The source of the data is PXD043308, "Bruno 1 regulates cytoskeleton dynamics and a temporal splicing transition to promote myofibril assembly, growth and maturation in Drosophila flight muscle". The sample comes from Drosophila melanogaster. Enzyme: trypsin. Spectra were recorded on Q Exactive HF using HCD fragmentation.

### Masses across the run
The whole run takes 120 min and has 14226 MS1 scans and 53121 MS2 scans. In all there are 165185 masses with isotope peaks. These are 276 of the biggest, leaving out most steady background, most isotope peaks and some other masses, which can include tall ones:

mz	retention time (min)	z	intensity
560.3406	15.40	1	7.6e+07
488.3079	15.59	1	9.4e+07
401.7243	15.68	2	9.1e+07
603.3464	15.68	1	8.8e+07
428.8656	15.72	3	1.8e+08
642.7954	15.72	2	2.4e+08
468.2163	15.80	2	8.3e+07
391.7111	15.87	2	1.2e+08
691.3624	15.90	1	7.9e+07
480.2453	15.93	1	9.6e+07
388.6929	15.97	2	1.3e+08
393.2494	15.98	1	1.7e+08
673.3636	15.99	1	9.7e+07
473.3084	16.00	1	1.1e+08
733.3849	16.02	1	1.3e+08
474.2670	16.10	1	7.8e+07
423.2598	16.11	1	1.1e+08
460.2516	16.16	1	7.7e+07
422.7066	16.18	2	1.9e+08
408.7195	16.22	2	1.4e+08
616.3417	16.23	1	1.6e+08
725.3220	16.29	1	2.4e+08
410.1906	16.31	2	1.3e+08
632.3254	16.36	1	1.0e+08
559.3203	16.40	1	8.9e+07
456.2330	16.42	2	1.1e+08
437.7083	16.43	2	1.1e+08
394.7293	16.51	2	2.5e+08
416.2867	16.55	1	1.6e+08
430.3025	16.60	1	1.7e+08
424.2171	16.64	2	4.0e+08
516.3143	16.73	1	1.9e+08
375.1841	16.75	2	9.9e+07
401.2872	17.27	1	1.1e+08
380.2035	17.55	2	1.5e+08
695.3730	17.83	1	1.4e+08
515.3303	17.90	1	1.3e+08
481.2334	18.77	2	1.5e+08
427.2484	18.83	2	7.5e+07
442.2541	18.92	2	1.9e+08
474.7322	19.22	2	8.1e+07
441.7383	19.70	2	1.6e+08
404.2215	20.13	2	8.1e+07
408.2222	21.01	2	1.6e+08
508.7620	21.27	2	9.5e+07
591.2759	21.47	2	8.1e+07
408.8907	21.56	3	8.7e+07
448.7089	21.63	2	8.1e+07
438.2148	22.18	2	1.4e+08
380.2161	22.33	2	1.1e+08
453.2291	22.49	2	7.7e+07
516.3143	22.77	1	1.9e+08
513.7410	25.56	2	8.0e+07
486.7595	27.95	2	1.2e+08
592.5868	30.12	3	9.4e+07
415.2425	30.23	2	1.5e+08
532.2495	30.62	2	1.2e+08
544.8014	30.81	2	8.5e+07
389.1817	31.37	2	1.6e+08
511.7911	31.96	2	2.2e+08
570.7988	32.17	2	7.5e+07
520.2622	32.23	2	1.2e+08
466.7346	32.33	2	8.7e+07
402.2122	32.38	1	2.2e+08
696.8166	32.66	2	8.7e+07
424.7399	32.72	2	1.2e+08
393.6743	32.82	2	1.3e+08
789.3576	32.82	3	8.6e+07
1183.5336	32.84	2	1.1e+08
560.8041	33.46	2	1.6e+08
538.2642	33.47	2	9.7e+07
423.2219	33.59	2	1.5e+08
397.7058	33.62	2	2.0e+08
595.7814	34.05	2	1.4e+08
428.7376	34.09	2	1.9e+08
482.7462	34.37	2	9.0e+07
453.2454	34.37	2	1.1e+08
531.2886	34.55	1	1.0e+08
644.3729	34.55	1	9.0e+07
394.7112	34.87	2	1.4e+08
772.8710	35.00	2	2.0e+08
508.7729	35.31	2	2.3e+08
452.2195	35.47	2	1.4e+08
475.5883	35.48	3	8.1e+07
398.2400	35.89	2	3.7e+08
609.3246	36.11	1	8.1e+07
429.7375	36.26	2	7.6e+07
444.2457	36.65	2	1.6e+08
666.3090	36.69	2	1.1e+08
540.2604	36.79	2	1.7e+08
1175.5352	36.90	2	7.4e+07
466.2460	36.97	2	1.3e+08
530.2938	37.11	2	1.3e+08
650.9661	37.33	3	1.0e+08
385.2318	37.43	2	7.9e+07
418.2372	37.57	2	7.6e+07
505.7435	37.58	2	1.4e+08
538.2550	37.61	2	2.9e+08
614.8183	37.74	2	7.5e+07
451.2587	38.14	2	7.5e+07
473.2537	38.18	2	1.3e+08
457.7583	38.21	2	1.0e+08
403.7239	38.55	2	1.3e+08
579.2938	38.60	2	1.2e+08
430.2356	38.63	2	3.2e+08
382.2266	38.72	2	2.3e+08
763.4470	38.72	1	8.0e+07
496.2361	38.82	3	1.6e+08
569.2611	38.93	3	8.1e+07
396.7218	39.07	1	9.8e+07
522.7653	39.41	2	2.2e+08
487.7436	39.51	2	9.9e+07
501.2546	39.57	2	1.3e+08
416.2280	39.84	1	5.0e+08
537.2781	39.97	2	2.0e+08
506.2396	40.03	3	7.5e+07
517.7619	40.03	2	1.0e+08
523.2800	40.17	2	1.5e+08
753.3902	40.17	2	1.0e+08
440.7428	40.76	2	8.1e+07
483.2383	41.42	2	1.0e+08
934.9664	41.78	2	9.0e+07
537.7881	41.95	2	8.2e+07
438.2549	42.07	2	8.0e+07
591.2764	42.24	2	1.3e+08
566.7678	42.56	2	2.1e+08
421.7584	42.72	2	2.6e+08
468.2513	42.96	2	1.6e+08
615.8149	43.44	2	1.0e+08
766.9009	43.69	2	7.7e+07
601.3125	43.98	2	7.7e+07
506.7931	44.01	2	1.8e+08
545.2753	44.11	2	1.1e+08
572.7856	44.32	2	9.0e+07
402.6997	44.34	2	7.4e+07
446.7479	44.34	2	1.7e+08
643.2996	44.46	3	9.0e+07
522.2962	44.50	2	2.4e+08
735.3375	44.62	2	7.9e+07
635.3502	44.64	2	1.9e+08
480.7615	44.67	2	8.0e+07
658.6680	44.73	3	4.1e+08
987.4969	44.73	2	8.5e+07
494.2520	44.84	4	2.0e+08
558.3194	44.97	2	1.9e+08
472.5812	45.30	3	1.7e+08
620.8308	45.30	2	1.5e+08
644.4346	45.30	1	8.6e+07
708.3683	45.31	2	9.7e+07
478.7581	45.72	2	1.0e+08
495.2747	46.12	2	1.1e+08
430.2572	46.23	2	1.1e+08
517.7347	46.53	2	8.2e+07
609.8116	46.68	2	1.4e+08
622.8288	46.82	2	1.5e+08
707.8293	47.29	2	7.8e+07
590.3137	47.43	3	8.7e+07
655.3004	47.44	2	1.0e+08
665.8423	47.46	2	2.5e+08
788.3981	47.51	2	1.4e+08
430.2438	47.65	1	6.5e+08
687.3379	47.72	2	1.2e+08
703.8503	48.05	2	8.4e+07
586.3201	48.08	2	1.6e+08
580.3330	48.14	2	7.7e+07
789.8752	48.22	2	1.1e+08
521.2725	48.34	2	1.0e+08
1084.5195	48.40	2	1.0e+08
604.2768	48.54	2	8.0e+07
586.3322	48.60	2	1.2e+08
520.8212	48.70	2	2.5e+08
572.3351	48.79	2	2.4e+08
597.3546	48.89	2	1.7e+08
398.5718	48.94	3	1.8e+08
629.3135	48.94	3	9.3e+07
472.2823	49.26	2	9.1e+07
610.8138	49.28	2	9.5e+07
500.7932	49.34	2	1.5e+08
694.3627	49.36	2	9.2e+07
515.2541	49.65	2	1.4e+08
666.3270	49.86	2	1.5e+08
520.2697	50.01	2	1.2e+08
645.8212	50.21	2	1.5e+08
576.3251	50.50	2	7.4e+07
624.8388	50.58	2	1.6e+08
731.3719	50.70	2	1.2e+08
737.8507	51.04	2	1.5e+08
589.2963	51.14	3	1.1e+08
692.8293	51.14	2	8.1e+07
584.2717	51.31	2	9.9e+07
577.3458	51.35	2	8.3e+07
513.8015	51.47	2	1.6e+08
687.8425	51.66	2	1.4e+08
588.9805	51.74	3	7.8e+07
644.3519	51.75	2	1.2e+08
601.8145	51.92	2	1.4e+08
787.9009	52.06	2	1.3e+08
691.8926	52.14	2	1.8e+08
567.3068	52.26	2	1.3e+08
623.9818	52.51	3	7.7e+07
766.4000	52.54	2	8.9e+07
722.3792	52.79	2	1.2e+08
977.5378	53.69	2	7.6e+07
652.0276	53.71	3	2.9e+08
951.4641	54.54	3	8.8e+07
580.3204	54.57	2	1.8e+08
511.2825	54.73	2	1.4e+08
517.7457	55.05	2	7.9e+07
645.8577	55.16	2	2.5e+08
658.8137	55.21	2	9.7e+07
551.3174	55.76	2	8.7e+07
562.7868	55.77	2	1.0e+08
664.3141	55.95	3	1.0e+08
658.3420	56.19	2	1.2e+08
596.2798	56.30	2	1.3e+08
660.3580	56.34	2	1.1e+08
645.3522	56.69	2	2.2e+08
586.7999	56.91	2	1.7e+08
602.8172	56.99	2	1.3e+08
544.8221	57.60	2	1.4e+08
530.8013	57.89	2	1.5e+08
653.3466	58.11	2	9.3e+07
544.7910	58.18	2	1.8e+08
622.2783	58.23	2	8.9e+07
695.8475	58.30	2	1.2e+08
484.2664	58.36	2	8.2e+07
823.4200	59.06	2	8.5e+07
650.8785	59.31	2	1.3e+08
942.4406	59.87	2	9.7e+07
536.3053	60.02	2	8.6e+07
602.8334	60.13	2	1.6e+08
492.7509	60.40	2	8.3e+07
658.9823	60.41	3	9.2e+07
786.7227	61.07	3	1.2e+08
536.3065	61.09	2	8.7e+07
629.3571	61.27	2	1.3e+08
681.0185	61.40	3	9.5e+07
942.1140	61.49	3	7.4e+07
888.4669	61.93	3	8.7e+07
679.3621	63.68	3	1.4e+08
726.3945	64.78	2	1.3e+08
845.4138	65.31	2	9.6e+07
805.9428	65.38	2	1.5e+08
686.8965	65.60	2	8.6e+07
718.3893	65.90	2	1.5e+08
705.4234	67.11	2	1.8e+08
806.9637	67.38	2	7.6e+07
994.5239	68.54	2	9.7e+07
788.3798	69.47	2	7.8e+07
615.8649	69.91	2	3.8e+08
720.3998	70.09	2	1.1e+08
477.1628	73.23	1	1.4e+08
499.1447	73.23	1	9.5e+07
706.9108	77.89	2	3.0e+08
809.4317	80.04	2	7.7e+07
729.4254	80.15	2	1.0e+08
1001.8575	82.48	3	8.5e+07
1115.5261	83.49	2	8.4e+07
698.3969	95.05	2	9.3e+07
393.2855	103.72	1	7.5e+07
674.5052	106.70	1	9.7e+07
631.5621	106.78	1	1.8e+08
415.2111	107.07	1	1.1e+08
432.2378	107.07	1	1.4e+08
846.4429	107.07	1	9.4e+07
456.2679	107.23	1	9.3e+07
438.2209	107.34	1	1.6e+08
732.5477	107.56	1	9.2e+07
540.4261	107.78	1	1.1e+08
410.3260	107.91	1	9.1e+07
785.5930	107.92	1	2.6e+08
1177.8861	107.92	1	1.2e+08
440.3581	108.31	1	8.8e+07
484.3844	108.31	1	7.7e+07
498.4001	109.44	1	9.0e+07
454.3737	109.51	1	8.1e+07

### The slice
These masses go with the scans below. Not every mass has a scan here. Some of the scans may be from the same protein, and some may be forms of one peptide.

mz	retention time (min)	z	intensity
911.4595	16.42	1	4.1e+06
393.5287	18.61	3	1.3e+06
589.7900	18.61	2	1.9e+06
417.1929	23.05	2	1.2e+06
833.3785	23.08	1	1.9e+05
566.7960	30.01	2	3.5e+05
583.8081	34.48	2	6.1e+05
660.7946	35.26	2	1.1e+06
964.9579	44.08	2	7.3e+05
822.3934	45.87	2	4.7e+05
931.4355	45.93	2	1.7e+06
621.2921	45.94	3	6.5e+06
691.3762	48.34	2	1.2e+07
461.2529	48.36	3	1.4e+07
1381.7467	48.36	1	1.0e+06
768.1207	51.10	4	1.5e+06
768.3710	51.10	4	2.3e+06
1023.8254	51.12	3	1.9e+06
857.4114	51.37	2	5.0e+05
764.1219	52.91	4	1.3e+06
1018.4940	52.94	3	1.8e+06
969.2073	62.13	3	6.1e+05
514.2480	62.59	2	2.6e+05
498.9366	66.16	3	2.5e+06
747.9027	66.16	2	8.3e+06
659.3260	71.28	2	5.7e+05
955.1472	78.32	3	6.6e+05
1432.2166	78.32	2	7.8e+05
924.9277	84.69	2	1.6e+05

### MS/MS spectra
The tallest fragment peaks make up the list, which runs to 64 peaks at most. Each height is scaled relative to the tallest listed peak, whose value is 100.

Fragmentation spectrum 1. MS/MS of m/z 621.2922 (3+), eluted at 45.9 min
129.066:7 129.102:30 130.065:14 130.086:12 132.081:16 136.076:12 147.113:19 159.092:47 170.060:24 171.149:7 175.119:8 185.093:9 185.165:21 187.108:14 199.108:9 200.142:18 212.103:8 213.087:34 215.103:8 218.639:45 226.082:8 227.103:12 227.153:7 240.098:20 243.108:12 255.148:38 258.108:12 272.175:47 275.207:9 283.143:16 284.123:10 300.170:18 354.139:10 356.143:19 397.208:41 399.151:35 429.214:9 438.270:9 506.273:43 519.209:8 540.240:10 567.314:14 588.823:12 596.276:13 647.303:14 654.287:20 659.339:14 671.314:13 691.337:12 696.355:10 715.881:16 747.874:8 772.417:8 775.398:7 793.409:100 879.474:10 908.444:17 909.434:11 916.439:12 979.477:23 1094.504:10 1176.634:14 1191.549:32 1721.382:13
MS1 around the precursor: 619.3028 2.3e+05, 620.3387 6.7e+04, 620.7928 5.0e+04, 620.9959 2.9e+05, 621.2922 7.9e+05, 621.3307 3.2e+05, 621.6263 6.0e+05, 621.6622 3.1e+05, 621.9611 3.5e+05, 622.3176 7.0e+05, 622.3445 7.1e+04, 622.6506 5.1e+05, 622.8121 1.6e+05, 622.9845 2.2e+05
Rank 1: WLEQNPDADPEEYKK, 0.99
From: Endoplasmic reticulum chaperone BiP (Hsc70-3, P29844)
Assigned peaks:
ion	m/z
y1-H2O	129.102
y1-NH3	130.086
immonium Y	136.076
y1	147.113
immonium W	159.092
internal PD-CO	185.093
internal PE-CO	199.108
internal NP	212.103
internal PD	213.087
internal PE	227.103
internal EQ-H2O	240.098
internal QN	243.108
internal EQ	258.108
a2	272.175
y2	275.207
internal PDA	284.123
b2	300.170
internal PEE	356.143
y6(2+)	397.208
internal PDAD	399.151
b3	429.214
y3	438.270
internal PEEY	519.209
b4-NH3	540.240
y4	567.314
y10(2+)	596.276
internal PEEYK	647.303
b5-NH3	654.287
b5	671.314
y5	696.355
y6-H2O	775.398
y6	793.409
y7	908.444
y8	979.477
y9	1094.504
y10	1191.549

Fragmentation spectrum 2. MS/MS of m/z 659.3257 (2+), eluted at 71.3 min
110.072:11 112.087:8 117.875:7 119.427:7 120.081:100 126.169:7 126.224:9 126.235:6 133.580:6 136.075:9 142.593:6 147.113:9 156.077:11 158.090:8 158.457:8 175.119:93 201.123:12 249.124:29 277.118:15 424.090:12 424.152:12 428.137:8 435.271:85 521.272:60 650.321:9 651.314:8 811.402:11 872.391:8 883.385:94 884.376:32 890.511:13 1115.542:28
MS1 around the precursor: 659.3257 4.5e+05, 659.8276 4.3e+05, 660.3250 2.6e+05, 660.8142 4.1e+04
Rank 1: unknown

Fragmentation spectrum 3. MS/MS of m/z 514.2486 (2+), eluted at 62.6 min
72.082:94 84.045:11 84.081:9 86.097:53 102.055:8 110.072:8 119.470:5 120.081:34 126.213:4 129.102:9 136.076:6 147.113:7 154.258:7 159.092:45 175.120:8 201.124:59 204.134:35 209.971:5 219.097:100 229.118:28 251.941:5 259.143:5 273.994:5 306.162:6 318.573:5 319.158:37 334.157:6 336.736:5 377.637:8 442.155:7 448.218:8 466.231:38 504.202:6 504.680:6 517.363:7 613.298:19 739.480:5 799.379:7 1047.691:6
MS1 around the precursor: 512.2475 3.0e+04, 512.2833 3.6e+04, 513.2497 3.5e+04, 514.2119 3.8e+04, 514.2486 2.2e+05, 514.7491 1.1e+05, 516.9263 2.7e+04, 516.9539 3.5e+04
Rank 1: not identified

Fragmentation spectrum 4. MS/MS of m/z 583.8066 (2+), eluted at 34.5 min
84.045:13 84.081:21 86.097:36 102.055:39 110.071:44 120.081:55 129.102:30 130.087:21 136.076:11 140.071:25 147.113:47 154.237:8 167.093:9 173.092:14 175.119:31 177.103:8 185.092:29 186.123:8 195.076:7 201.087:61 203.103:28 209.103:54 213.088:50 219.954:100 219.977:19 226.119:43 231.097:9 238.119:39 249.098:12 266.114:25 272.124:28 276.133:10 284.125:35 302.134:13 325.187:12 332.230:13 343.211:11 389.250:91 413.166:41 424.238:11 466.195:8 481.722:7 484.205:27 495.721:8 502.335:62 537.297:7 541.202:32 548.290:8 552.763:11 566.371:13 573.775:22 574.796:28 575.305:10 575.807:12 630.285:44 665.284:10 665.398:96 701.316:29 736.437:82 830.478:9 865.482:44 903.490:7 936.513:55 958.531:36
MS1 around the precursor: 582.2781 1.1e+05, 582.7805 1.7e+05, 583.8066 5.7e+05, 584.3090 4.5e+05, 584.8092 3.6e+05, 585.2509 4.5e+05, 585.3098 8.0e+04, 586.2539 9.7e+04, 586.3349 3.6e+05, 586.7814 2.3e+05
Rank 1: ETAEAYLGK[+57.0215]K, 0.90
From: Endoplasmic reticulum chaperone BiP (Hsc70-3, P29844)
Assigned peaks:
ion	m/z
immonium E-H2O	84.045
immonium K-NH3	84.081
immonium L/I	86.097
a1	102.055
y1-H2O	129.102
y1-NH3	130.087
immonium Y	136.076
y1	147.113
internal TA	173.092
internal AE	201.087
a2	203.103
b2-H2O	213.088
b2	231.097
internal AEA	272.124
b3-H2O	284.125
b3	302.134
y2	332.230
y3	389.250
b4-H2O	413.166
y7-H2O(2+)	424.238
b5-H2O	484.205
y4	502.335
precursor-H2O(2+)	574.796
b6	665.284
y5	665.398
y6	736.437
y7	865.482
y8	936.513

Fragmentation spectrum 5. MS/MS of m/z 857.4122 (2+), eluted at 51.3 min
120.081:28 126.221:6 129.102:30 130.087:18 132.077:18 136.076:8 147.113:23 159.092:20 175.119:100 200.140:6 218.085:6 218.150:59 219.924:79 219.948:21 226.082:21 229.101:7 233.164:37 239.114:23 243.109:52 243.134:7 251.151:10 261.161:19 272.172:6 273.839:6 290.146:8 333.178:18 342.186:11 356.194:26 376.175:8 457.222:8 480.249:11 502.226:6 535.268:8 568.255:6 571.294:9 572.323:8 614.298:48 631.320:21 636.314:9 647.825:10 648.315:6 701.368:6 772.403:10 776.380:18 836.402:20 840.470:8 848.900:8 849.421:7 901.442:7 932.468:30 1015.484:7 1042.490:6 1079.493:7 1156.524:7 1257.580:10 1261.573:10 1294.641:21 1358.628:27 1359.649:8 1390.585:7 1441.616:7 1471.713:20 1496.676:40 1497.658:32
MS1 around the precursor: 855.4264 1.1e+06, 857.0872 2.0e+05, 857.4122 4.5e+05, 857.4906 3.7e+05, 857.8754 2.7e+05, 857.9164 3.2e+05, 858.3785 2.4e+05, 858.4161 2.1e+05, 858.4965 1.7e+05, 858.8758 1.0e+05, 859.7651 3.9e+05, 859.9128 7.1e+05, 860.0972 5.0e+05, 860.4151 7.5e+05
Rank 1: NQLTTNPENTVFDAK with a sodium ion in place of a proton (+21.982 Da); the site is not settled, 0.90
From: Endoplasmic reticulum chaperone BiP (Hsc70-3, P29844)
Assigned peaks:
ion	m/z
immonium F	120.081
y1-H2O	129.102
y1-NH3	130.087
y1	147.113
y2-H2O	200.140
y2	218.150
b2-NH3	226.082
b2	243.109
y3	333.178
b3	356.194
y4	480.249
precursor-NH3(2+)	848.900
y9	1042.490
y10	1156.524
y11	1257.580
y12	1358.628
y13	1471.713
b13	1496.676

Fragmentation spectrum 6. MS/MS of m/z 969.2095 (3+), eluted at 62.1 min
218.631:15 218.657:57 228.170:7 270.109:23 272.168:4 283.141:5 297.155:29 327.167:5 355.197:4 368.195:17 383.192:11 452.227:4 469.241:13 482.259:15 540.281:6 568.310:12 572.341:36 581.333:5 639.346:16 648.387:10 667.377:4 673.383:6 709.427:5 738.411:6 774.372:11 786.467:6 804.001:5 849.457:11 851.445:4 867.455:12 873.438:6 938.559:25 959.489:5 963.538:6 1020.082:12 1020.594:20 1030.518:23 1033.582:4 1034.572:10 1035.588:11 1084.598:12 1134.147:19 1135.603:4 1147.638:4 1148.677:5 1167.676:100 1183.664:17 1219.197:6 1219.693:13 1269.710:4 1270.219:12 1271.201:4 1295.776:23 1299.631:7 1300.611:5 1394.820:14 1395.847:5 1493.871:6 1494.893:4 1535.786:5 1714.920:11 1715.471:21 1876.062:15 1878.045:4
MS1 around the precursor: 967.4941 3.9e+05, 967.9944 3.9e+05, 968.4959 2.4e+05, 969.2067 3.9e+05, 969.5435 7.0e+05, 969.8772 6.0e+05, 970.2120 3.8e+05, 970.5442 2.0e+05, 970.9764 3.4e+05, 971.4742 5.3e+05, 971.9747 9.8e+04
Rank 1: APAQTAVVEYPGDIVVKPGQVLTPTQVK, 0.98
From: GH25425p (Dmel\CG6180, Q9VK60)
Assigned peaks:
ion	m/z
y2-H2O	228.170
internal PGD	270.109
internal PGQ	283.141
internal PAQ	297.155
internal PTQ	327.167
b4	368.195
internal PGDI	383.192
b5	469.241
internal PGDIV	482.259
b6	540.281
internal PAQTAV	568.310
y5	572.341
internal PGDIVV	581.333
b7	639.346
y12(2+)	648.387
y6	673.383
b8	738.411
y7	786.467
y15(2+)	804.001
b9-H2O	849.457
b9	867.455
y18(2+)	938.559
precursor-NH3(3+)	963.538
y19(2+)	1020.082
b10	1030.518
y20(2+)	1084.598
y21(2+)	1134.147
y11	1167.676
y22(2+)	1183.664
y23(2+)	1219.197
y23(2+)+i	1219.693
y24(2+)	1269.710
y24(2+)+i	1270.219
y12	1295.776
b13	1299.631
y13	1394.820
y18	1876.062

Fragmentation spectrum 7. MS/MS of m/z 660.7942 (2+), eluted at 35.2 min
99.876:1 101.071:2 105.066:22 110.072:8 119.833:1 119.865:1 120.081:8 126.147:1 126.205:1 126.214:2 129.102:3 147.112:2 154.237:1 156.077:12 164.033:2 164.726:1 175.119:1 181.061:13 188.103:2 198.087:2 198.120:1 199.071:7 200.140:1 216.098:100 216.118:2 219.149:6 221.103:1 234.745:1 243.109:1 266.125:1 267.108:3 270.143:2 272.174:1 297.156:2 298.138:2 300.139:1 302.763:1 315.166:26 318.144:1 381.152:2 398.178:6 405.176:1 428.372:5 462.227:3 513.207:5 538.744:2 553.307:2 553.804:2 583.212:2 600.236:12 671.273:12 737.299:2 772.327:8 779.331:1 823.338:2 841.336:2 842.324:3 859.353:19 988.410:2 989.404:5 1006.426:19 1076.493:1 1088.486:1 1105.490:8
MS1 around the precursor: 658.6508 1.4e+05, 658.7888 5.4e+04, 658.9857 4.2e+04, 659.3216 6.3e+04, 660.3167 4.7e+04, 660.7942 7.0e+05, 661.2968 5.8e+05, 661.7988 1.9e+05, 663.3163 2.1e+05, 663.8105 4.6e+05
Rank 1: SQVFSTASDNQH, 0.99
From: Endoplasmic reticulum chaperone BiP (Hsc70-3, P29844)
Assigned peaks:
ion	m/z
immonium Q	101.071
immonium H	110.072
immonium F	120.081
y1	156.077
a2	188.103
b2-H2O	198.087
b2-NH3	199.071
b2	216.098
internal NQ	243.109
y2-H2O	266.125
y2-NH3	267.108
b3-H2O	297.156
b3-NH3	298.138
b3	315.166
y3-NH3	381.152
y3	398.178
y4	513.207
y5-NH3	583.212
y5	600.236
y6	671.273
y7	772.327
y8-H2O	841.336
y8-NH3	842.324
y8	859.353
y9-H2O	988.410
y9-NH3	989.404
y9	1006.426
y10	1105.490

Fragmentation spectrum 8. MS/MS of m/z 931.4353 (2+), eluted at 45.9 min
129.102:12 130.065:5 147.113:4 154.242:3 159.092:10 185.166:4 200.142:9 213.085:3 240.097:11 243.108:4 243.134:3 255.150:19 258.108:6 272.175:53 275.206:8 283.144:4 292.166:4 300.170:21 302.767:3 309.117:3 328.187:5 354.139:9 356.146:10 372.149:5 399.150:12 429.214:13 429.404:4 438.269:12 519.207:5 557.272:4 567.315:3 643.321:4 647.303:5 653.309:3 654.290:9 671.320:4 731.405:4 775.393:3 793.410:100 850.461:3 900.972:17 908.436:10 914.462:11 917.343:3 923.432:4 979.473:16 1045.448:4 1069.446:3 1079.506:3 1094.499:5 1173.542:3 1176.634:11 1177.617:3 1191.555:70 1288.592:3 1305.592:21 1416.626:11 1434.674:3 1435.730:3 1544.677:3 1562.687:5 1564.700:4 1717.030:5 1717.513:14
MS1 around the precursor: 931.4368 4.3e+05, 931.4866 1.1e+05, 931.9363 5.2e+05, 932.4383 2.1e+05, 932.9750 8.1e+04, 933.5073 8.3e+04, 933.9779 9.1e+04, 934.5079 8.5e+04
The same neutral mass as scan 1, at another charge and at about the same time. The peaks in common include that scan's y2, y3, y4, y6, y7, y8, y9 and y10.
Rank 1: WLEQNPDADPEEYKK, 0.99
From: Endoplasmic reticulum chaperone BiP (Hsc70-3, P29844)
Assigned peaks:
ion	m/z
y1-H2O	129.102
y1	147.113
immonium W	159.092
internal PD	213.085
internal EQ-H2O	240.097
internal QN	243.108
internal LE	243.134
internal EQ	258.108
a2	272.175
y2	275.206
internal YK	292.166
b2	300.170
internal EQN-H2O	354.139
internal PEE	356.146
internal EQN	372.149
internal PDAD	399.150
b3	429.214
y3	438.269
internal PEEY	519.207
b4	557.272
y4	567.315
a5	643.321
internal PEEYK	647.303
y11(2+)	653.309
b5-NH3	654.290
b5	671.320
y6-H2O	775.393
y6	793.410
y7	908.436
y8	979.473
b9	1069.446
y9	1094.499
y10-H2O	1173.542
y10	1191.555
y11	1305.592
y12-NH3	1416.626
y13-H2O	1544.677
y13	1562.687

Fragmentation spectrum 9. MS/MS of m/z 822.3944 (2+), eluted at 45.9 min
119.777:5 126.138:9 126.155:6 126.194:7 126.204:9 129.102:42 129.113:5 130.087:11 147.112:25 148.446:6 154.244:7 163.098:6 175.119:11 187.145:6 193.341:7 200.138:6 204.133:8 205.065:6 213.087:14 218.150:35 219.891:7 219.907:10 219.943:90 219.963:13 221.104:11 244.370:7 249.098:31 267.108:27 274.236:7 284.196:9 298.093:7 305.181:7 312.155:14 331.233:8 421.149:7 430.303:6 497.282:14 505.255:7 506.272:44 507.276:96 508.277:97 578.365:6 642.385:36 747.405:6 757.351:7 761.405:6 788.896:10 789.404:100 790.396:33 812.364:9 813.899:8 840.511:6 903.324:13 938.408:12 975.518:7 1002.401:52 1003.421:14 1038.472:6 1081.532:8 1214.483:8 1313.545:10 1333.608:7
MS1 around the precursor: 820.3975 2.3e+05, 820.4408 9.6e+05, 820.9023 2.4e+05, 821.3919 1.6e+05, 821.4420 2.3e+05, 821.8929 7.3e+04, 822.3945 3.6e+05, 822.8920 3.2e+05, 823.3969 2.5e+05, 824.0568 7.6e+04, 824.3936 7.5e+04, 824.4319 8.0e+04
Rank 1: TM[+15.9949]EEHC[+57.0215]VVPDVIAK, 0.98
From: GH25425p (Dmel\CG6180, Q9VK60)
Assigned peaks:
ion	m/z
y1-H2O	129.102
y1-NH3	130.087
y1	147.112
y2-H2O	200.138
y2	218.150
y3	331.233
y4	430.303
y6	642.385
precursor-CH4SO(2+)	790.396
y8	840.511
b7	903.324
b8-CH4SO	938.408
b8	1002.401
b10	1214.483
b11	1313.545

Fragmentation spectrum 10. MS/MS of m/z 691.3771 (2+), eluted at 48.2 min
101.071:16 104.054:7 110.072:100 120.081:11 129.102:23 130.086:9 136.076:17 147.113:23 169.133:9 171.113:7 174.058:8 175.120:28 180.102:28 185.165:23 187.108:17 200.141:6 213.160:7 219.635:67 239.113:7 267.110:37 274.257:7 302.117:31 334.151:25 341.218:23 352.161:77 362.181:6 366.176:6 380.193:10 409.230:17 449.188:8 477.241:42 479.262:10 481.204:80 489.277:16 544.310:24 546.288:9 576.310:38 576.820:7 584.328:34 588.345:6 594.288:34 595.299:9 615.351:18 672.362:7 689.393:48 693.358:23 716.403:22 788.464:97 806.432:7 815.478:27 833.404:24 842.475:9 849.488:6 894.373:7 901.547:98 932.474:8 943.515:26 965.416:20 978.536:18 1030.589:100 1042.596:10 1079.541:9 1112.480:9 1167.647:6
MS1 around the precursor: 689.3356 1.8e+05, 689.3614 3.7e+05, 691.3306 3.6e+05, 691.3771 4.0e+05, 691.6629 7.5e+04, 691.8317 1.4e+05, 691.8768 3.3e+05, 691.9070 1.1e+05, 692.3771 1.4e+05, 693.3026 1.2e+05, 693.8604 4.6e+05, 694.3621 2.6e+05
Rank 1: DVHEIVLVGGSTR, 0.99
From: Endoplasmic reticulum chaperone BiP (Hsc70-3, P29844)
Assigned peaks:
ion	m/z
immonium H	110.072
y1	175.120
internal IV-CO	185.165
a2	187.108
internal IV	213.160
internal HE-CO	239.113
internal HE	267.110
b3-H2O	334.151
b3	352.161
internal HEI-H2O	362.181
internal VHE	366.176
internal HEI	380.193
y5	477.241
internal VHEI	479.262
b4	481.204
y6	576.310
y11(2+)	584.328
b5	594.288
y7-NH3	672.362
y7	689.393
b6	693.358
y8	788.464
y9	901.547
y10	1030.589
y11	1167.647

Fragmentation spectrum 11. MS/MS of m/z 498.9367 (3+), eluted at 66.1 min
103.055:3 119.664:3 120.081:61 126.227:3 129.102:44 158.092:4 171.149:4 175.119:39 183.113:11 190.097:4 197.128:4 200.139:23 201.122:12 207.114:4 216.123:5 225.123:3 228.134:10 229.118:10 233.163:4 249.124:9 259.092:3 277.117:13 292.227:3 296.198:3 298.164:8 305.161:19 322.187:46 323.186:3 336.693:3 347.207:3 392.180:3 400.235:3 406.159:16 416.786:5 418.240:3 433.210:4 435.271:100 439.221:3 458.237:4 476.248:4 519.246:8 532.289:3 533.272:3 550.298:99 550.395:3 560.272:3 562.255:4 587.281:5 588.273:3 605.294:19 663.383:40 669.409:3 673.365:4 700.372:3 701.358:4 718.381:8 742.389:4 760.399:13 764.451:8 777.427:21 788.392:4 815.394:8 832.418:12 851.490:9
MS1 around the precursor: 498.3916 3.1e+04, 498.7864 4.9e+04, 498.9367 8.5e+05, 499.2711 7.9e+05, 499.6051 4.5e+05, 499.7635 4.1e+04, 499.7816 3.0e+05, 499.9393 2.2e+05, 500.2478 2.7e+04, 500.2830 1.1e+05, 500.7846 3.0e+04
Rank 1: AKFEELNLDLFR, 0.98
From: Endoplasmic reticulum chaperone BiP (Hsc70-3, P29844)
Assigned peaks:
ion	m/z
immonium F	120.081
y1-NH3	158.092
y1	175.119
b2-NH3	183.113
b2	200.139
internal LD-CO	201.122
internal LN	228.134
internal LD	229.118
internal FE-CO	249.124
internal EE	259.092
internal FE	277.117
y2-NH3	305.161
y2	322.187
y5-H2O(2+)	323.186
b3	347.207
internal FEE	406.159
y3-NH3	418.240
y3	435.271
b4-H2O	458.237
b4	476.248
internal FEEL	519.246
y4-H2O	532.289
y4-NH3	533.272
y4	550.298
b5-H2O	587.281
b5	605.294
y5	663.383
b6-H2O	700.372
b6	718.381
y6-NH3	760.399
y6	777.427
b7-NH3	815.394
b7	832.418

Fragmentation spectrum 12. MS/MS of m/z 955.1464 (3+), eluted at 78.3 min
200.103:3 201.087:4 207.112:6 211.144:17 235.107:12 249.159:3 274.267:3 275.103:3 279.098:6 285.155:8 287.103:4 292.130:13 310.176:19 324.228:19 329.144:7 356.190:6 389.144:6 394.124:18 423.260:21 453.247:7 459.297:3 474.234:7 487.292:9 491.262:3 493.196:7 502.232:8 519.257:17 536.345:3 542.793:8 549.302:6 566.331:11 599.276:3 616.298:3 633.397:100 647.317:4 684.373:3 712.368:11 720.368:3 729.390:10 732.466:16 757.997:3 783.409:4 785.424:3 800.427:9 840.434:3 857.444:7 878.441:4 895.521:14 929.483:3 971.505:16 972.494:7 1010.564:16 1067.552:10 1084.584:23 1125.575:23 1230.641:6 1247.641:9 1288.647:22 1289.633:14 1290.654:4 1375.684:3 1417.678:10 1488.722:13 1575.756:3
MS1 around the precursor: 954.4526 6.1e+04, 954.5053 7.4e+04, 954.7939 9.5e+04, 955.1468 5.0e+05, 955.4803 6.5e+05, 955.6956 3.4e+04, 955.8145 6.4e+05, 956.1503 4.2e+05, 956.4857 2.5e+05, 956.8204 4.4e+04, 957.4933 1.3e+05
Rank 1: YALGNPIAGNLYQAEYDDYVPILYK, 0.99
From: GH25425p (Dmel\CG6180, Q9VK60)
Assigned peaks:
ion	m/z
internal QA	200.103
internal AE	201.087
a2	207.112
internal PI	211.144
b2	235.107
internal YD	279.098
internal LGN	285.155
internal YQ	292.130
y2	310.176
internal PIL	324.228
internal QAE	329.144
internal ALGN	356.190
internal YDD	394.124
y3	423.260
internal PIAGN	453.247
internal PILY	487.292
a5	491.262
b5-NH3	502.232
b5	519.257
y4	536.345
internal PIAGNL	566.331
b6-NH3	599.276
b6	616.298
y5	633.397
b7-NH3	712.368
b7	729.390
y6	732.466
b8-NH3	783.409
b8	800.427
b9-NH3	840.434
b9	857.444
y7	895.521
b10	971.505
y8	1010.564
b11-NH3	1067.552
b11	1084.584
y9	1125.575
b12	1247.641
y10	1288.647
b13	1375.684
y11	1417.678
y12	1488.722
b15	1575.756

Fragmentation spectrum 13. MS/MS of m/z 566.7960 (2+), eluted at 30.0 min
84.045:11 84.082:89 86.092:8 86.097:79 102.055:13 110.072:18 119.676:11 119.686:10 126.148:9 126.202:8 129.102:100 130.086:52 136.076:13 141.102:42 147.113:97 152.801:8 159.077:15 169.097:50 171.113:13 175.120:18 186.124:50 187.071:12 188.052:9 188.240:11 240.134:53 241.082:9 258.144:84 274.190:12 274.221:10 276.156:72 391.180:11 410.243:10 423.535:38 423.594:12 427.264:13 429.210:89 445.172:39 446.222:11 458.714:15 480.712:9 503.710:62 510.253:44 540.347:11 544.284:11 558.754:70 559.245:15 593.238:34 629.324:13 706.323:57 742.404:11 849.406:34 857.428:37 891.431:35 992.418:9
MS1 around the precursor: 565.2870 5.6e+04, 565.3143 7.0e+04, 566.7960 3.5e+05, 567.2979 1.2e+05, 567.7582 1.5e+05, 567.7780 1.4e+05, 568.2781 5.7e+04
Rank 1: LGAK[+57.0215]LSDDEK, 0.90
From: Endoplasmic reticulum chaperone BiP (Hsc70-3, P29844)
Assigned peaks:
ion	m/z
immonium E-H2O	84.045
immonium K-NH3	84.082
immonium L/I	86.097
immonium E	102.055
y1-H2O	129.102
y1-NH3	130.086
y1	147.113
b2	171.113
y2-H2O	258.144
y2	276.156
y3	391.180
b4-NH3	410.243
b4	427.264
y7(2+)	446.222
y9(2+)	510.253
b5	540.347
y5	593.238
y6	706.323
b7	742.404
b8	857.428
y7	891.431

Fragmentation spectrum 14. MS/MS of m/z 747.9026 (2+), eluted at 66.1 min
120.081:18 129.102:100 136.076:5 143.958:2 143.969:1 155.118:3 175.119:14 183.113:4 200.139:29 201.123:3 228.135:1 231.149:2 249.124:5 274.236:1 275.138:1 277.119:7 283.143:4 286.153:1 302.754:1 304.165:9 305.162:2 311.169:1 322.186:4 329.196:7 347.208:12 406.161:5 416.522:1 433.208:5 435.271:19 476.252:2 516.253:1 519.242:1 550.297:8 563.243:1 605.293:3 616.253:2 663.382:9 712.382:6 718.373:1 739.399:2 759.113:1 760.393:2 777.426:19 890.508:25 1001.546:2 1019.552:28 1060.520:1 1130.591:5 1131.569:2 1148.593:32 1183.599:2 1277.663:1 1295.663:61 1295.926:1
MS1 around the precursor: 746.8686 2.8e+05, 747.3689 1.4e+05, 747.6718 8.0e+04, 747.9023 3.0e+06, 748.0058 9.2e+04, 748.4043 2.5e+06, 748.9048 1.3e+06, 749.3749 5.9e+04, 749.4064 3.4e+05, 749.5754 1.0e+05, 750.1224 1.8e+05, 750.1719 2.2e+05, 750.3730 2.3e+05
The same neutral mass as scan 11, in a different charge state and at about the same time. Shared peaks include scan 11's b5, b6, y1, y2, y3, y4, y5 and y6.
Rank 1: AKFEELNLDLFR, 0.99
From: Endoplasmic reticulum chaperone BiP (Hsc70-3, P29844)
Assigned peaks:
ion	m/z
immonium F	120.081
y1	175.119
b2-NH3	183.113
b2	200.139
internal LN	228.135
internal FE-CO	249.124
internal FE	277.119
y2-NH3	305.162
y2	322.186
b3-H2O	329.196
b3	347.208
internal FEE	406.161
y3	435.271
b4	476.252
internal FEEL	519.242
y4	550.297
b5	605.293
y5	663.382
y11(2+)	712.382
b6	718.373
y6-NH3	760.393
y6	777.426
y7	890.508
y8-H2O	1001.546
y8	1019.552
y9-H2O	1130.591
y9-NH3	1131.569
y9	1148.593
y10	1295.663

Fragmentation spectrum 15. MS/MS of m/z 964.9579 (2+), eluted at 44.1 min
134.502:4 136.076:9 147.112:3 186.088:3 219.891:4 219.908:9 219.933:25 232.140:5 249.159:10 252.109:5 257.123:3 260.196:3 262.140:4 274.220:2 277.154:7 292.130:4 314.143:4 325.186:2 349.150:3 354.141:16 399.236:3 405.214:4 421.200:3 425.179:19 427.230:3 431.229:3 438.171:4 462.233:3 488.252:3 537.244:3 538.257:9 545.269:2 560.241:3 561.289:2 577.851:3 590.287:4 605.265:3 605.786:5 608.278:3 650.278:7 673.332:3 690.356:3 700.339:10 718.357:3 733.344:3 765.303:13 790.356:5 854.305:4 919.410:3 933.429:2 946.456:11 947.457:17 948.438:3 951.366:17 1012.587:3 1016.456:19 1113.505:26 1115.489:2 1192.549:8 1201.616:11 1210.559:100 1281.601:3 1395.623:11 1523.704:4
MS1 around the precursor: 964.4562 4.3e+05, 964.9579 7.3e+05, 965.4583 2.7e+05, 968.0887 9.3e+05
Rank 1: LYQGAGGAPPPEGGDDADLK selected as M+1, 0.99
From: Endoplasmic reticulum chaperone BiP (Hsc70-3, P29844)
Assigned peaks:
ion	m/z
immonium Y	136.076
y1	147.112
internal QG	186.088
a2	249.159
internal QGA	257.123
y2	260.196
b2	277.154
internal YQ	292.130
internal QGAG	314.143
internal YQG	349.150
b3	405.214
b4	462.233
y5	561.289
b6	590.287
y12(2+)	605.786
a8	690.356
b8-H2O	700.339
b8	718.357
y7	733.344
y8	790.356
y9	919.410
y10	1016.456
y11	1113.505
y12-H2O	1192.549
y12	1210.559
y13	1281.601
y15	1395.623
y17	1523.704

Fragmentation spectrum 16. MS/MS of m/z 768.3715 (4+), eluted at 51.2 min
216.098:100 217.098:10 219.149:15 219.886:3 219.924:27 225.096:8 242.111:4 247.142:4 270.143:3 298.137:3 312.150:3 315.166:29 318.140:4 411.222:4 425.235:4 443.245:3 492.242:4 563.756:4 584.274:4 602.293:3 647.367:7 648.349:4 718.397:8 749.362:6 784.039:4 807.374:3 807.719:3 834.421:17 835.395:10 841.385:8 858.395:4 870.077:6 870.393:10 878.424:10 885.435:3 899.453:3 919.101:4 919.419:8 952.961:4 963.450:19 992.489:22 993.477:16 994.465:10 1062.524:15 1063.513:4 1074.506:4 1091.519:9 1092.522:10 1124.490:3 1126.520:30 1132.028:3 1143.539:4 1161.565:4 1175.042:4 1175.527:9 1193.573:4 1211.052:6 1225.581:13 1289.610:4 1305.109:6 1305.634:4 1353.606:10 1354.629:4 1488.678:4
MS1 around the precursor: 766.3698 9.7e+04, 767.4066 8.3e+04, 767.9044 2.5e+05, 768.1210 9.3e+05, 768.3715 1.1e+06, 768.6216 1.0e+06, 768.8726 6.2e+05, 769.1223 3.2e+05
Rank 1: SQVFSTASDNQHTVTIQ[+0.9840]VYEGERPM[+15.9949]TK, 0.45 / SQVFSTASDN[+0.9840]QHTVTIQVYEGERPM[+15.9949]TK, 0.20 / SQVFSTASDNQ[+0.9840]HTVTIQVYEGERPM[+15.9949]TK, 0.10 / SQVFSTASDNQHTVTIQVYEGERPM[+15.9949]TK selected as M+1, 0.10
From: Endoplasmic reticulum chaperone BiP (Hsc70-3, P29844)
Assigned peaks, assuming the first:
ion	m/z
b2	216.098
internal VF-CO	219.149
internal VF	247.142
b3-NH3	298.137
b3	315.166
internal VTIQ[+0.9840]	443.245
y4	492.242
y9(2+)	563.756
y5	648.349
y20(3+)	784.039
y21(3+)	807.719
y7	834.421
y22(3+)	841.385
y23(3+)	870.393
y8-CH4SO	899.453
y24(3+)	919.419
y8	963.450
y18(2+)	1074.506
y9	1126.520
y19(2+)	1132.028
y20(2+)	1175.527
y21(2+)	1211.052
y10	1225.581
y23(2+)	1305.109
y11	1354.629

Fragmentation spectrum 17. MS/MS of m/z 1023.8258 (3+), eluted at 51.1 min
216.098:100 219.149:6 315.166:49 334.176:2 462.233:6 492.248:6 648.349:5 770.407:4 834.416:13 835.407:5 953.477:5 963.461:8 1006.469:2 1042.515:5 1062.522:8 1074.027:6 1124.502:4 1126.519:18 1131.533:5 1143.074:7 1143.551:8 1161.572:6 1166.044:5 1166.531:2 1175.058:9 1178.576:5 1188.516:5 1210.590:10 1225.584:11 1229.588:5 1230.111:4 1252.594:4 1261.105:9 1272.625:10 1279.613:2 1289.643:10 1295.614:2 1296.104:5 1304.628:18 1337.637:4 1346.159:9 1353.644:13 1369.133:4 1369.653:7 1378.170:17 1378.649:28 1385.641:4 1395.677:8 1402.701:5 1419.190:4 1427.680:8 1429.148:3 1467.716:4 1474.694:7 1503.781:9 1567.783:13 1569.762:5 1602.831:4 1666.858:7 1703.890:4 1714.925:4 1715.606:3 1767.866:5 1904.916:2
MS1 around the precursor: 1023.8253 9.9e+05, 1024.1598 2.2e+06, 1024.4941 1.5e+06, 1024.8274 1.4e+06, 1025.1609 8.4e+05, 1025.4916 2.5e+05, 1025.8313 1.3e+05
Rank 1: SQVFSTASDNQHTVTIQVYEGERPM[+15.9949]TK, 0.99
From: Endoplasmic reticulum chaperone BiP (Hsc70-3, P29844)
Assigned peaks:
ion	m/z
b2	216.098
b3	315.166
internal VFS	334.176
b4	462.233
y4	492.248
y5	648.349
y7	834.416
y8	963.461
y9-CH4SO	1062.522
y18(2+)	1074.027
y9	1126.519
y19(2+)	1131.533
y20-H2O(2+)	1166.044
y20-NH3(2+)	1166.531
y20(2+)	1175.058
y21-CH4SO(2+)	1178.576
y21(2+)	1210.590
y10	1225.584
y22-NH3(2+)	1252.594
y22(2+)	1261.105
y23-CH4SO(2+)	1272.625
y11-CH4SO	1289.643
y23-H2O(2+)	1295.614
y23-NH3(2+)	1296.104
y23(2+)	1304.628
y24-CH4SO(2+)	1346.159
y11	1353.644
y24-H2O(2+)	1369.133
y24-NH3(2+)	1369.653
y24(2+)	1378.170
y25-NH3(2+)	1419.190
y25(2+)	1427.680
y13-CH4SO	1503.781
y13	1567.783
y14	1666.858
y15-CH4SO	1703.890
y15	1767.866
y16	1904.916

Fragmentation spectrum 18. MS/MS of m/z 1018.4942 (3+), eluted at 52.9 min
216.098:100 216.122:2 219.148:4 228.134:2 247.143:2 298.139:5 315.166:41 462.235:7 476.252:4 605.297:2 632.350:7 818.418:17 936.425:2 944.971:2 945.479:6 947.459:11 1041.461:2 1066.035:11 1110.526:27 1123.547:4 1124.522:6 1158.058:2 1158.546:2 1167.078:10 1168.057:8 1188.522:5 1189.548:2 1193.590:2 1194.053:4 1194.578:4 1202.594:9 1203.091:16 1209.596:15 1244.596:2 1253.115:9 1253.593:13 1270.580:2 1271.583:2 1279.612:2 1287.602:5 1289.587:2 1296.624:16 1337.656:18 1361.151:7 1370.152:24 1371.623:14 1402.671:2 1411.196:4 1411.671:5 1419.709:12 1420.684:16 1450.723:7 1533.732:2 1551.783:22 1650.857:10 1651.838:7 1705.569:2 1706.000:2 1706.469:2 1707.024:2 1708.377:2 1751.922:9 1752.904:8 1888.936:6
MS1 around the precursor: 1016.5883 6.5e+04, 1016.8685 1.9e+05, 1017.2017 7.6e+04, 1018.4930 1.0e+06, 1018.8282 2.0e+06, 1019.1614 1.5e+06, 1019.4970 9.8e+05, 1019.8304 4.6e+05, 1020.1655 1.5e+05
Relative to scan 17, the neutral mass is about 15.99 Da lighter. The peaks in common include scan 17's b2, b3 and b4. Shifted by that mass: scan 17's y4 to 476.252, y5 to 632.350, y7 to 818.418, y8 to 947.459, y9 to 1110.526.
Rank 1: SQVFSTASDNQHTVTIQVYEGERPMTK, 0.99
From: Endoplasmic reticulum chaperone BiP (Hsc70-3, P29844)
Assigned peaks:
ion	m/z
b2	216.098
internal VF-CO	219.148
internal QV	228.134
internal VF	247.143
b3-NH3	298.139
b3	315.166
b4	462.235
y4	476.252
y10(2+)	605.297
y5	632.350
y7	818.418
y16(2+)	944.971
y8	947.459
y18(2+)	1066.035
y9	1110.526
y19(2+)	1123.547
y20-H2O(2+)	1158.058
y20-NH3(2+)	1158.546
y20(2+)	1167.078
y21-H2O(2+)	1193.590
y21-NH3(2+)	1194.053
y21(2+)	1202.594
y21(2+)+i	1203.091
y10	1209.596
y22-NH3(2+)	1244.596
y22(2+)	1253.115
y23-H2O(2+)	1287.602
y23(2+)	1296.624
y11	1337.656
y24-H2O(2+)	1361.151
y24(2+)	1370.152
y25-NH3(2+)	1411.196
y25(2+)	1419.709
y12	1450.723
y13	1551.783
y14	1650.857
y15	1751.922
y16	1888.936

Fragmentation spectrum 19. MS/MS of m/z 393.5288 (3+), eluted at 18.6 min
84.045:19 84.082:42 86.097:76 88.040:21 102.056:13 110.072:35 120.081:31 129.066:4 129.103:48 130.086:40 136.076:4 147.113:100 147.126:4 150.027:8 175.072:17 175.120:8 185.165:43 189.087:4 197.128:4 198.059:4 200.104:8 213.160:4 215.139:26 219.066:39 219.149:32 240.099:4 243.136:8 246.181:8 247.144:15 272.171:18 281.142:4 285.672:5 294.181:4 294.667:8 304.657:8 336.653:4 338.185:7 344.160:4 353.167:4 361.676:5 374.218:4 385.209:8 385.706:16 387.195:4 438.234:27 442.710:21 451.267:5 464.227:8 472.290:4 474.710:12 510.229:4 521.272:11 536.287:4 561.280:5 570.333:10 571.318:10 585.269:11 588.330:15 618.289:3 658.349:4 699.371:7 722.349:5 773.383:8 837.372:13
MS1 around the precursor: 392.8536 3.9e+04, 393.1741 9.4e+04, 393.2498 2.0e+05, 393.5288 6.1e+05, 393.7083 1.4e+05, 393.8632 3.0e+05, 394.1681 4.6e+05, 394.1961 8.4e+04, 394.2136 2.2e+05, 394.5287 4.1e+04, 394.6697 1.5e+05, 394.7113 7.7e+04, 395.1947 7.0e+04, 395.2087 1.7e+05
Rank 1: VLEDADM[+15.9949]NKK, 0.99
From: Endoplasmic reticulum chaperone BiP (Hsc70-3, P29844)
Assigned peaks:
ion	m/z
immonium E-H2O	84.045
immonium K-NH3	84.082
immonium L/I	86.097
immonium D	88.040
immonium E	102.056
y1-H2O	129.103
y1-NH3	130.086
y1	147.113
a2	185.165
b2	213.160
y6-NH3(2+)	353.167
y6(2+)	361.676
y4-CH4SO	472.290
y8-H2O(2+)	474.710
y4	536.287
y6-CH4SO	658.349
y6	722.349
y7-CH4SO	773.383
y7	837.372

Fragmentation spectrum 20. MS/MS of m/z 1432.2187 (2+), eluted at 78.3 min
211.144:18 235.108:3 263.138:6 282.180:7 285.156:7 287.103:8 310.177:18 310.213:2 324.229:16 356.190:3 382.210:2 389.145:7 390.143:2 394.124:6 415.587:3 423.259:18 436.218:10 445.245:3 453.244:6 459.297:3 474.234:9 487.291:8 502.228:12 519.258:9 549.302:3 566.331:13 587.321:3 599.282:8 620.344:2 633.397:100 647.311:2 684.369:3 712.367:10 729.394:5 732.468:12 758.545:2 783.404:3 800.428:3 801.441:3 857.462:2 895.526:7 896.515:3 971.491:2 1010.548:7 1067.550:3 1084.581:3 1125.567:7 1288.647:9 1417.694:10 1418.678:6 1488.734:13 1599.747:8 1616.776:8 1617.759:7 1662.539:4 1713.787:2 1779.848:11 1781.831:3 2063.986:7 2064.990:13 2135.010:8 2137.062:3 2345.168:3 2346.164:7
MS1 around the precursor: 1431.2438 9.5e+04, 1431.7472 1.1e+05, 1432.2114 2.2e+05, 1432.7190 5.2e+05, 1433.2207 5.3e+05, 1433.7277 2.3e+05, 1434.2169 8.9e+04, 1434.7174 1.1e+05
The same neutral mass as scan 12, at another charge and at about the same time. The peaks in common include scan 12's y5, y6, y7, y8, y9, y10, y11 and y12.
Rank 1: YALGNPIAGNLYQAEYDDYVPILYK, 0.99
From: GH25425p (Dmel\CG6180, Q9VK60)
Assigned peaks:
ion	m/z
internal PI	211.144
b2	235.108
internal YV	263.138
internal PIA	282.180
internal LGN	285.156
y2	310.177
internal VPI	310.213
internal PIL	324.229
internal ALGN	356.190
internal LGNP	382.210
internal YDD	394.124
y3	423.259
internal PIAGN	453.244
internal PILY	487.291
b5-NH3	502.228
b5	519.258
internal PIAGNL	566.331
b6-NH3	599.282
y5	633.397
b7-NH3	712.367
b7	729.394
y6	732.468
b8-NH3	783.404
b8	800.428
b9	857.462
y7	895.526
b10	971.491
y8	1010.548
b11-NH3	1067.550
b11	1084.581
y9	1125.567
y10	1288.647
y11	1417.694
y12	1488.734
y13-NH3	1599.747
y13	1616.776
y14	1779.848
y17	2063.986
y17+i	2064.990
y18	2135.010
y20	2345.168
y20+i	2346.164

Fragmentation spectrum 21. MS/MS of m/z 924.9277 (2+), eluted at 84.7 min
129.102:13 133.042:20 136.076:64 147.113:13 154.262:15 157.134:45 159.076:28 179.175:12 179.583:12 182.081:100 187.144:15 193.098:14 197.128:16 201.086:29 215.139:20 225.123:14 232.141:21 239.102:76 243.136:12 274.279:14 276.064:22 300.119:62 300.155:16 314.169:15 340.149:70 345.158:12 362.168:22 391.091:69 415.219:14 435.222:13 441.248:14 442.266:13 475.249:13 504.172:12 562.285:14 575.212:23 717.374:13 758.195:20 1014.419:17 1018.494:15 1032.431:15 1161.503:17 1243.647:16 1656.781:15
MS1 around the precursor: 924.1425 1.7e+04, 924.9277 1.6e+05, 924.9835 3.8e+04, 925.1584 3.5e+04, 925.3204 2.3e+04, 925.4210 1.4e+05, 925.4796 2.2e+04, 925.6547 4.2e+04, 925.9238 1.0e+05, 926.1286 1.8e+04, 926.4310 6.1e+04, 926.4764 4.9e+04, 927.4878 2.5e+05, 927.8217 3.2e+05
Rank 1: no reliable match

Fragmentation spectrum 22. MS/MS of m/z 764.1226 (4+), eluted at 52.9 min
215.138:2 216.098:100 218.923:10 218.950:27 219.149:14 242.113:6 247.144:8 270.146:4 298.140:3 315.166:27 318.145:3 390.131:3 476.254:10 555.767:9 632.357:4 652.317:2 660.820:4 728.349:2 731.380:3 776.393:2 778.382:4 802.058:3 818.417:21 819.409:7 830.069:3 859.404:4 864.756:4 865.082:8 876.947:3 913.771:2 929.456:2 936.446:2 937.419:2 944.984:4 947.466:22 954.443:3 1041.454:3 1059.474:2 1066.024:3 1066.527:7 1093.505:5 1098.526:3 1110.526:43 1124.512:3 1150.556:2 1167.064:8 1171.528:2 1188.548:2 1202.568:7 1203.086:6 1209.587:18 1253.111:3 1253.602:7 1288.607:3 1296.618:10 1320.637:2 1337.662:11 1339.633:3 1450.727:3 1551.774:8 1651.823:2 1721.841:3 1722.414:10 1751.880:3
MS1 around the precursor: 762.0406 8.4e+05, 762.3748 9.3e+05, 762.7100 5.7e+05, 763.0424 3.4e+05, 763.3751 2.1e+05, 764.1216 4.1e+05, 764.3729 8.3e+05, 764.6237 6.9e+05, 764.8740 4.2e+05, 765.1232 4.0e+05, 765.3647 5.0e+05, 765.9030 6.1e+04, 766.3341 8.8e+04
Same neutral mass as scan 18, in a different charge state and at about the same time. Recurring here: that scan's y12, y13, y16(2+), y18(2+), y20(2+), y21(2+), y22(2+) and y23(2+).
Rank 1: SQVFSTASDNQHTVTIQVYEGERPMTK, 0.99
From: Endoplasmic reticulum chaperone BiP (Hsc70-3, P29844)
Assigned peaks:
ion	m/z
internal TI	215.138
b2	216.098
internal VF-CO	219.149
internal VF	247.144
b3-NH3	298.140
b3	315.166
y4	476.254
y9(2+)	555.767
y5	632.357
y11-NH3(2+)	660.820
y13(2+)	776.393
y20(3+)	778.382
y21(3+)	802.058
y7	818.417
y23(3+)	864.756
y23(3+)+i	865.082
y24(3+)	913.771
y8-H2O	929.456
y16(2+)	944.984
y8	947.466
y18(2+)	1066.024
y9-NH3	1093.505
y9	1110.526
y20(2+)	1167.064
y21(2+)	1202.568
y10	1209.587
y22(2+)	1253.111
y22(2+)+i	1253.602
y23(2+)	1296.618
y11-NH3	1320.637
y11	1337.662
y12	1450.727
y13	1551.774
y15	1751.880

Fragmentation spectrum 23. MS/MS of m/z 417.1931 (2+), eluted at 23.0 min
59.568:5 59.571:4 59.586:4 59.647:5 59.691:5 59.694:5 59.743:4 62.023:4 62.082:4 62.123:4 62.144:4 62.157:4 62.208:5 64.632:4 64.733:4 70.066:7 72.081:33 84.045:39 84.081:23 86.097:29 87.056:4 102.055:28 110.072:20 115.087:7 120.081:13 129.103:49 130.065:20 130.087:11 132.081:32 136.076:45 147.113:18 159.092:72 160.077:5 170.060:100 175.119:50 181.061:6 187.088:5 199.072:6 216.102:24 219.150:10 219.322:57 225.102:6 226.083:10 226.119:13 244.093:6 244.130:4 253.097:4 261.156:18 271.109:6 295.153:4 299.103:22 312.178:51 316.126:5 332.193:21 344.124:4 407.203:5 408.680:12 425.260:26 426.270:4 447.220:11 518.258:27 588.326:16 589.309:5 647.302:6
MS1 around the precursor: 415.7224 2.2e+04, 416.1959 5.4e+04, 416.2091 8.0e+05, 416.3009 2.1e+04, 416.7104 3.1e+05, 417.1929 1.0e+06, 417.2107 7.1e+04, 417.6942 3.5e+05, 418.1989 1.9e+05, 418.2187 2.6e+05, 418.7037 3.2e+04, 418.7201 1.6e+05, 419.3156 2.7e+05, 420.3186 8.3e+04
Rank 1: WEADANK, 0.99
From: GH25425p (Dmel\CG6180, Q9VK60)
Assigned peaks:
ion	m/z
immonium E-H2O	84.045
immonium K-NH3	84.081
immonium N	87.056
immonium E	102.055
y1-H2O	129.103
y1-NH3	130.087
y1	147.113
immonium W	159.092
y2-NH3	244.130
y2	261.156
b2	316.126
y3	332.193
precursor-NH3(2+)	408.680
y4	447.220
y5	518.258
y6	647.302

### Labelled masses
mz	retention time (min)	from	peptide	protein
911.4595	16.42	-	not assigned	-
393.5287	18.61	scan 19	VLEDADM[+15.9949]NKK	Hsc70-3
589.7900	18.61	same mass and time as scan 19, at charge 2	VLEDADM[+15.9949]NKK	Hsc70-3
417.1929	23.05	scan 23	WEADANK	GH25425p (Q9VK60)
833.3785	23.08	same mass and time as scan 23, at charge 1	WEADANK	GH25425p (Q9VK60)
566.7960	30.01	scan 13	LGAK[+57.0215]LSDDEK	Hsc70-3
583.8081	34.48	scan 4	ETAEAYLGK[+57.0215]K	Hsc70-3
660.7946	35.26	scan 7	SQVFSTASDNQH	Hsc70-3
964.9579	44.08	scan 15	LYQGAGGAPPPEGGDDADLK selected as M+1	Hsc70-3
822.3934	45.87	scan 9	TM[+15.9949]EEHC[+57.0215]VVPDVIAK	GH25425p (Q9VK60)
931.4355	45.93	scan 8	WLEQNPDADPEEYKK	Hsc70-3
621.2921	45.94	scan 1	WLEQNPDADPEEYKK	Hsc70-3
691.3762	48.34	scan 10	DVHEIVLVGGSTR	Hsc70-3
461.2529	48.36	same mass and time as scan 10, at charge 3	DVHEIVLVGGSTR	Hsc70-3
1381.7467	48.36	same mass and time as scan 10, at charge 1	DVHEIVLVGGSTR	Hsc70-3
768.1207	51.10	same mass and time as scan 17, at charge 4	SQVFSTASDNQHTVTIQVYEGERPM[+15.9949]TK	Hsc70-3
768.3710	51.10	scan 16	SQVFSTASDNQHTVTIQ[+0.9840]VYEGERPM[+15.9949]TK (modification uncertain)	Hsc70-3
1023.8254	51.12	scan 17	SQVFSTASDNQHTVTIQVYEGERPM[+15.9949]TK	Hsc70-3
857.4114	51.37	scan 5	NQLTTNPENTVFDAK and a sodium ion in place of a proton (+21.982 Da), position not fixed by the fragments	Hsc70-3
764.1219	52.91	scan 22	SQVFSTASDNQHTVTIQVYEGERPMTK	Hsc70-3
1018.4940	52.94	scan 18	SQVFSTASDNQHTVTIQVYEGERPMTK	Hsc70-3
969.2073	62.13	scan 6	APAQTAVVEYPGDIVVKPGQVLTPTQVK	GH25425p (Q9VK60)
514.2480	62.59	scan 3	not assigned	-
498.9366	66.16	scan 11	AKFEELNLDLFR	Hsc70-3
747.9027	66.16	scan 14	AKFEELNLDLFR	Hsc70-3
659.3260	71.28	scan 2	not assigned	-
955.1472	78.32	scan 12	YALGNPIAGNLYQAEYDDYVPILYK	GH25425p (Q9VK60)
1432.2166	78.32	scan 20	YALGNPIAGNLYQAEYDDYVPILYK	GH25425p (Q9VK60)
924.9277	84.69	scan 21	not assigned	-

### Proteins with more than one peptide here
- Scans 1, 4, 5, 7, 8, 10, 11, 13, 14, 15, 16, 17, 18, 19 and 22: 10 peptides of Endoplasmic reticulum chaperone BiP (Hsc70-3, P29844). These scans cover residues 83-97, 155-164, 325-336, 345-367, 448-474, 582-591, 604-618 and 634-653 of its 656 residues.
- Scans 6, 9, 12, 20 and 23: 4 peptides of GH25425p (Dmel\CG6180, Q9VK60). These scans cover residues 79-120, 127-133 and 229-253 of its 257 residues.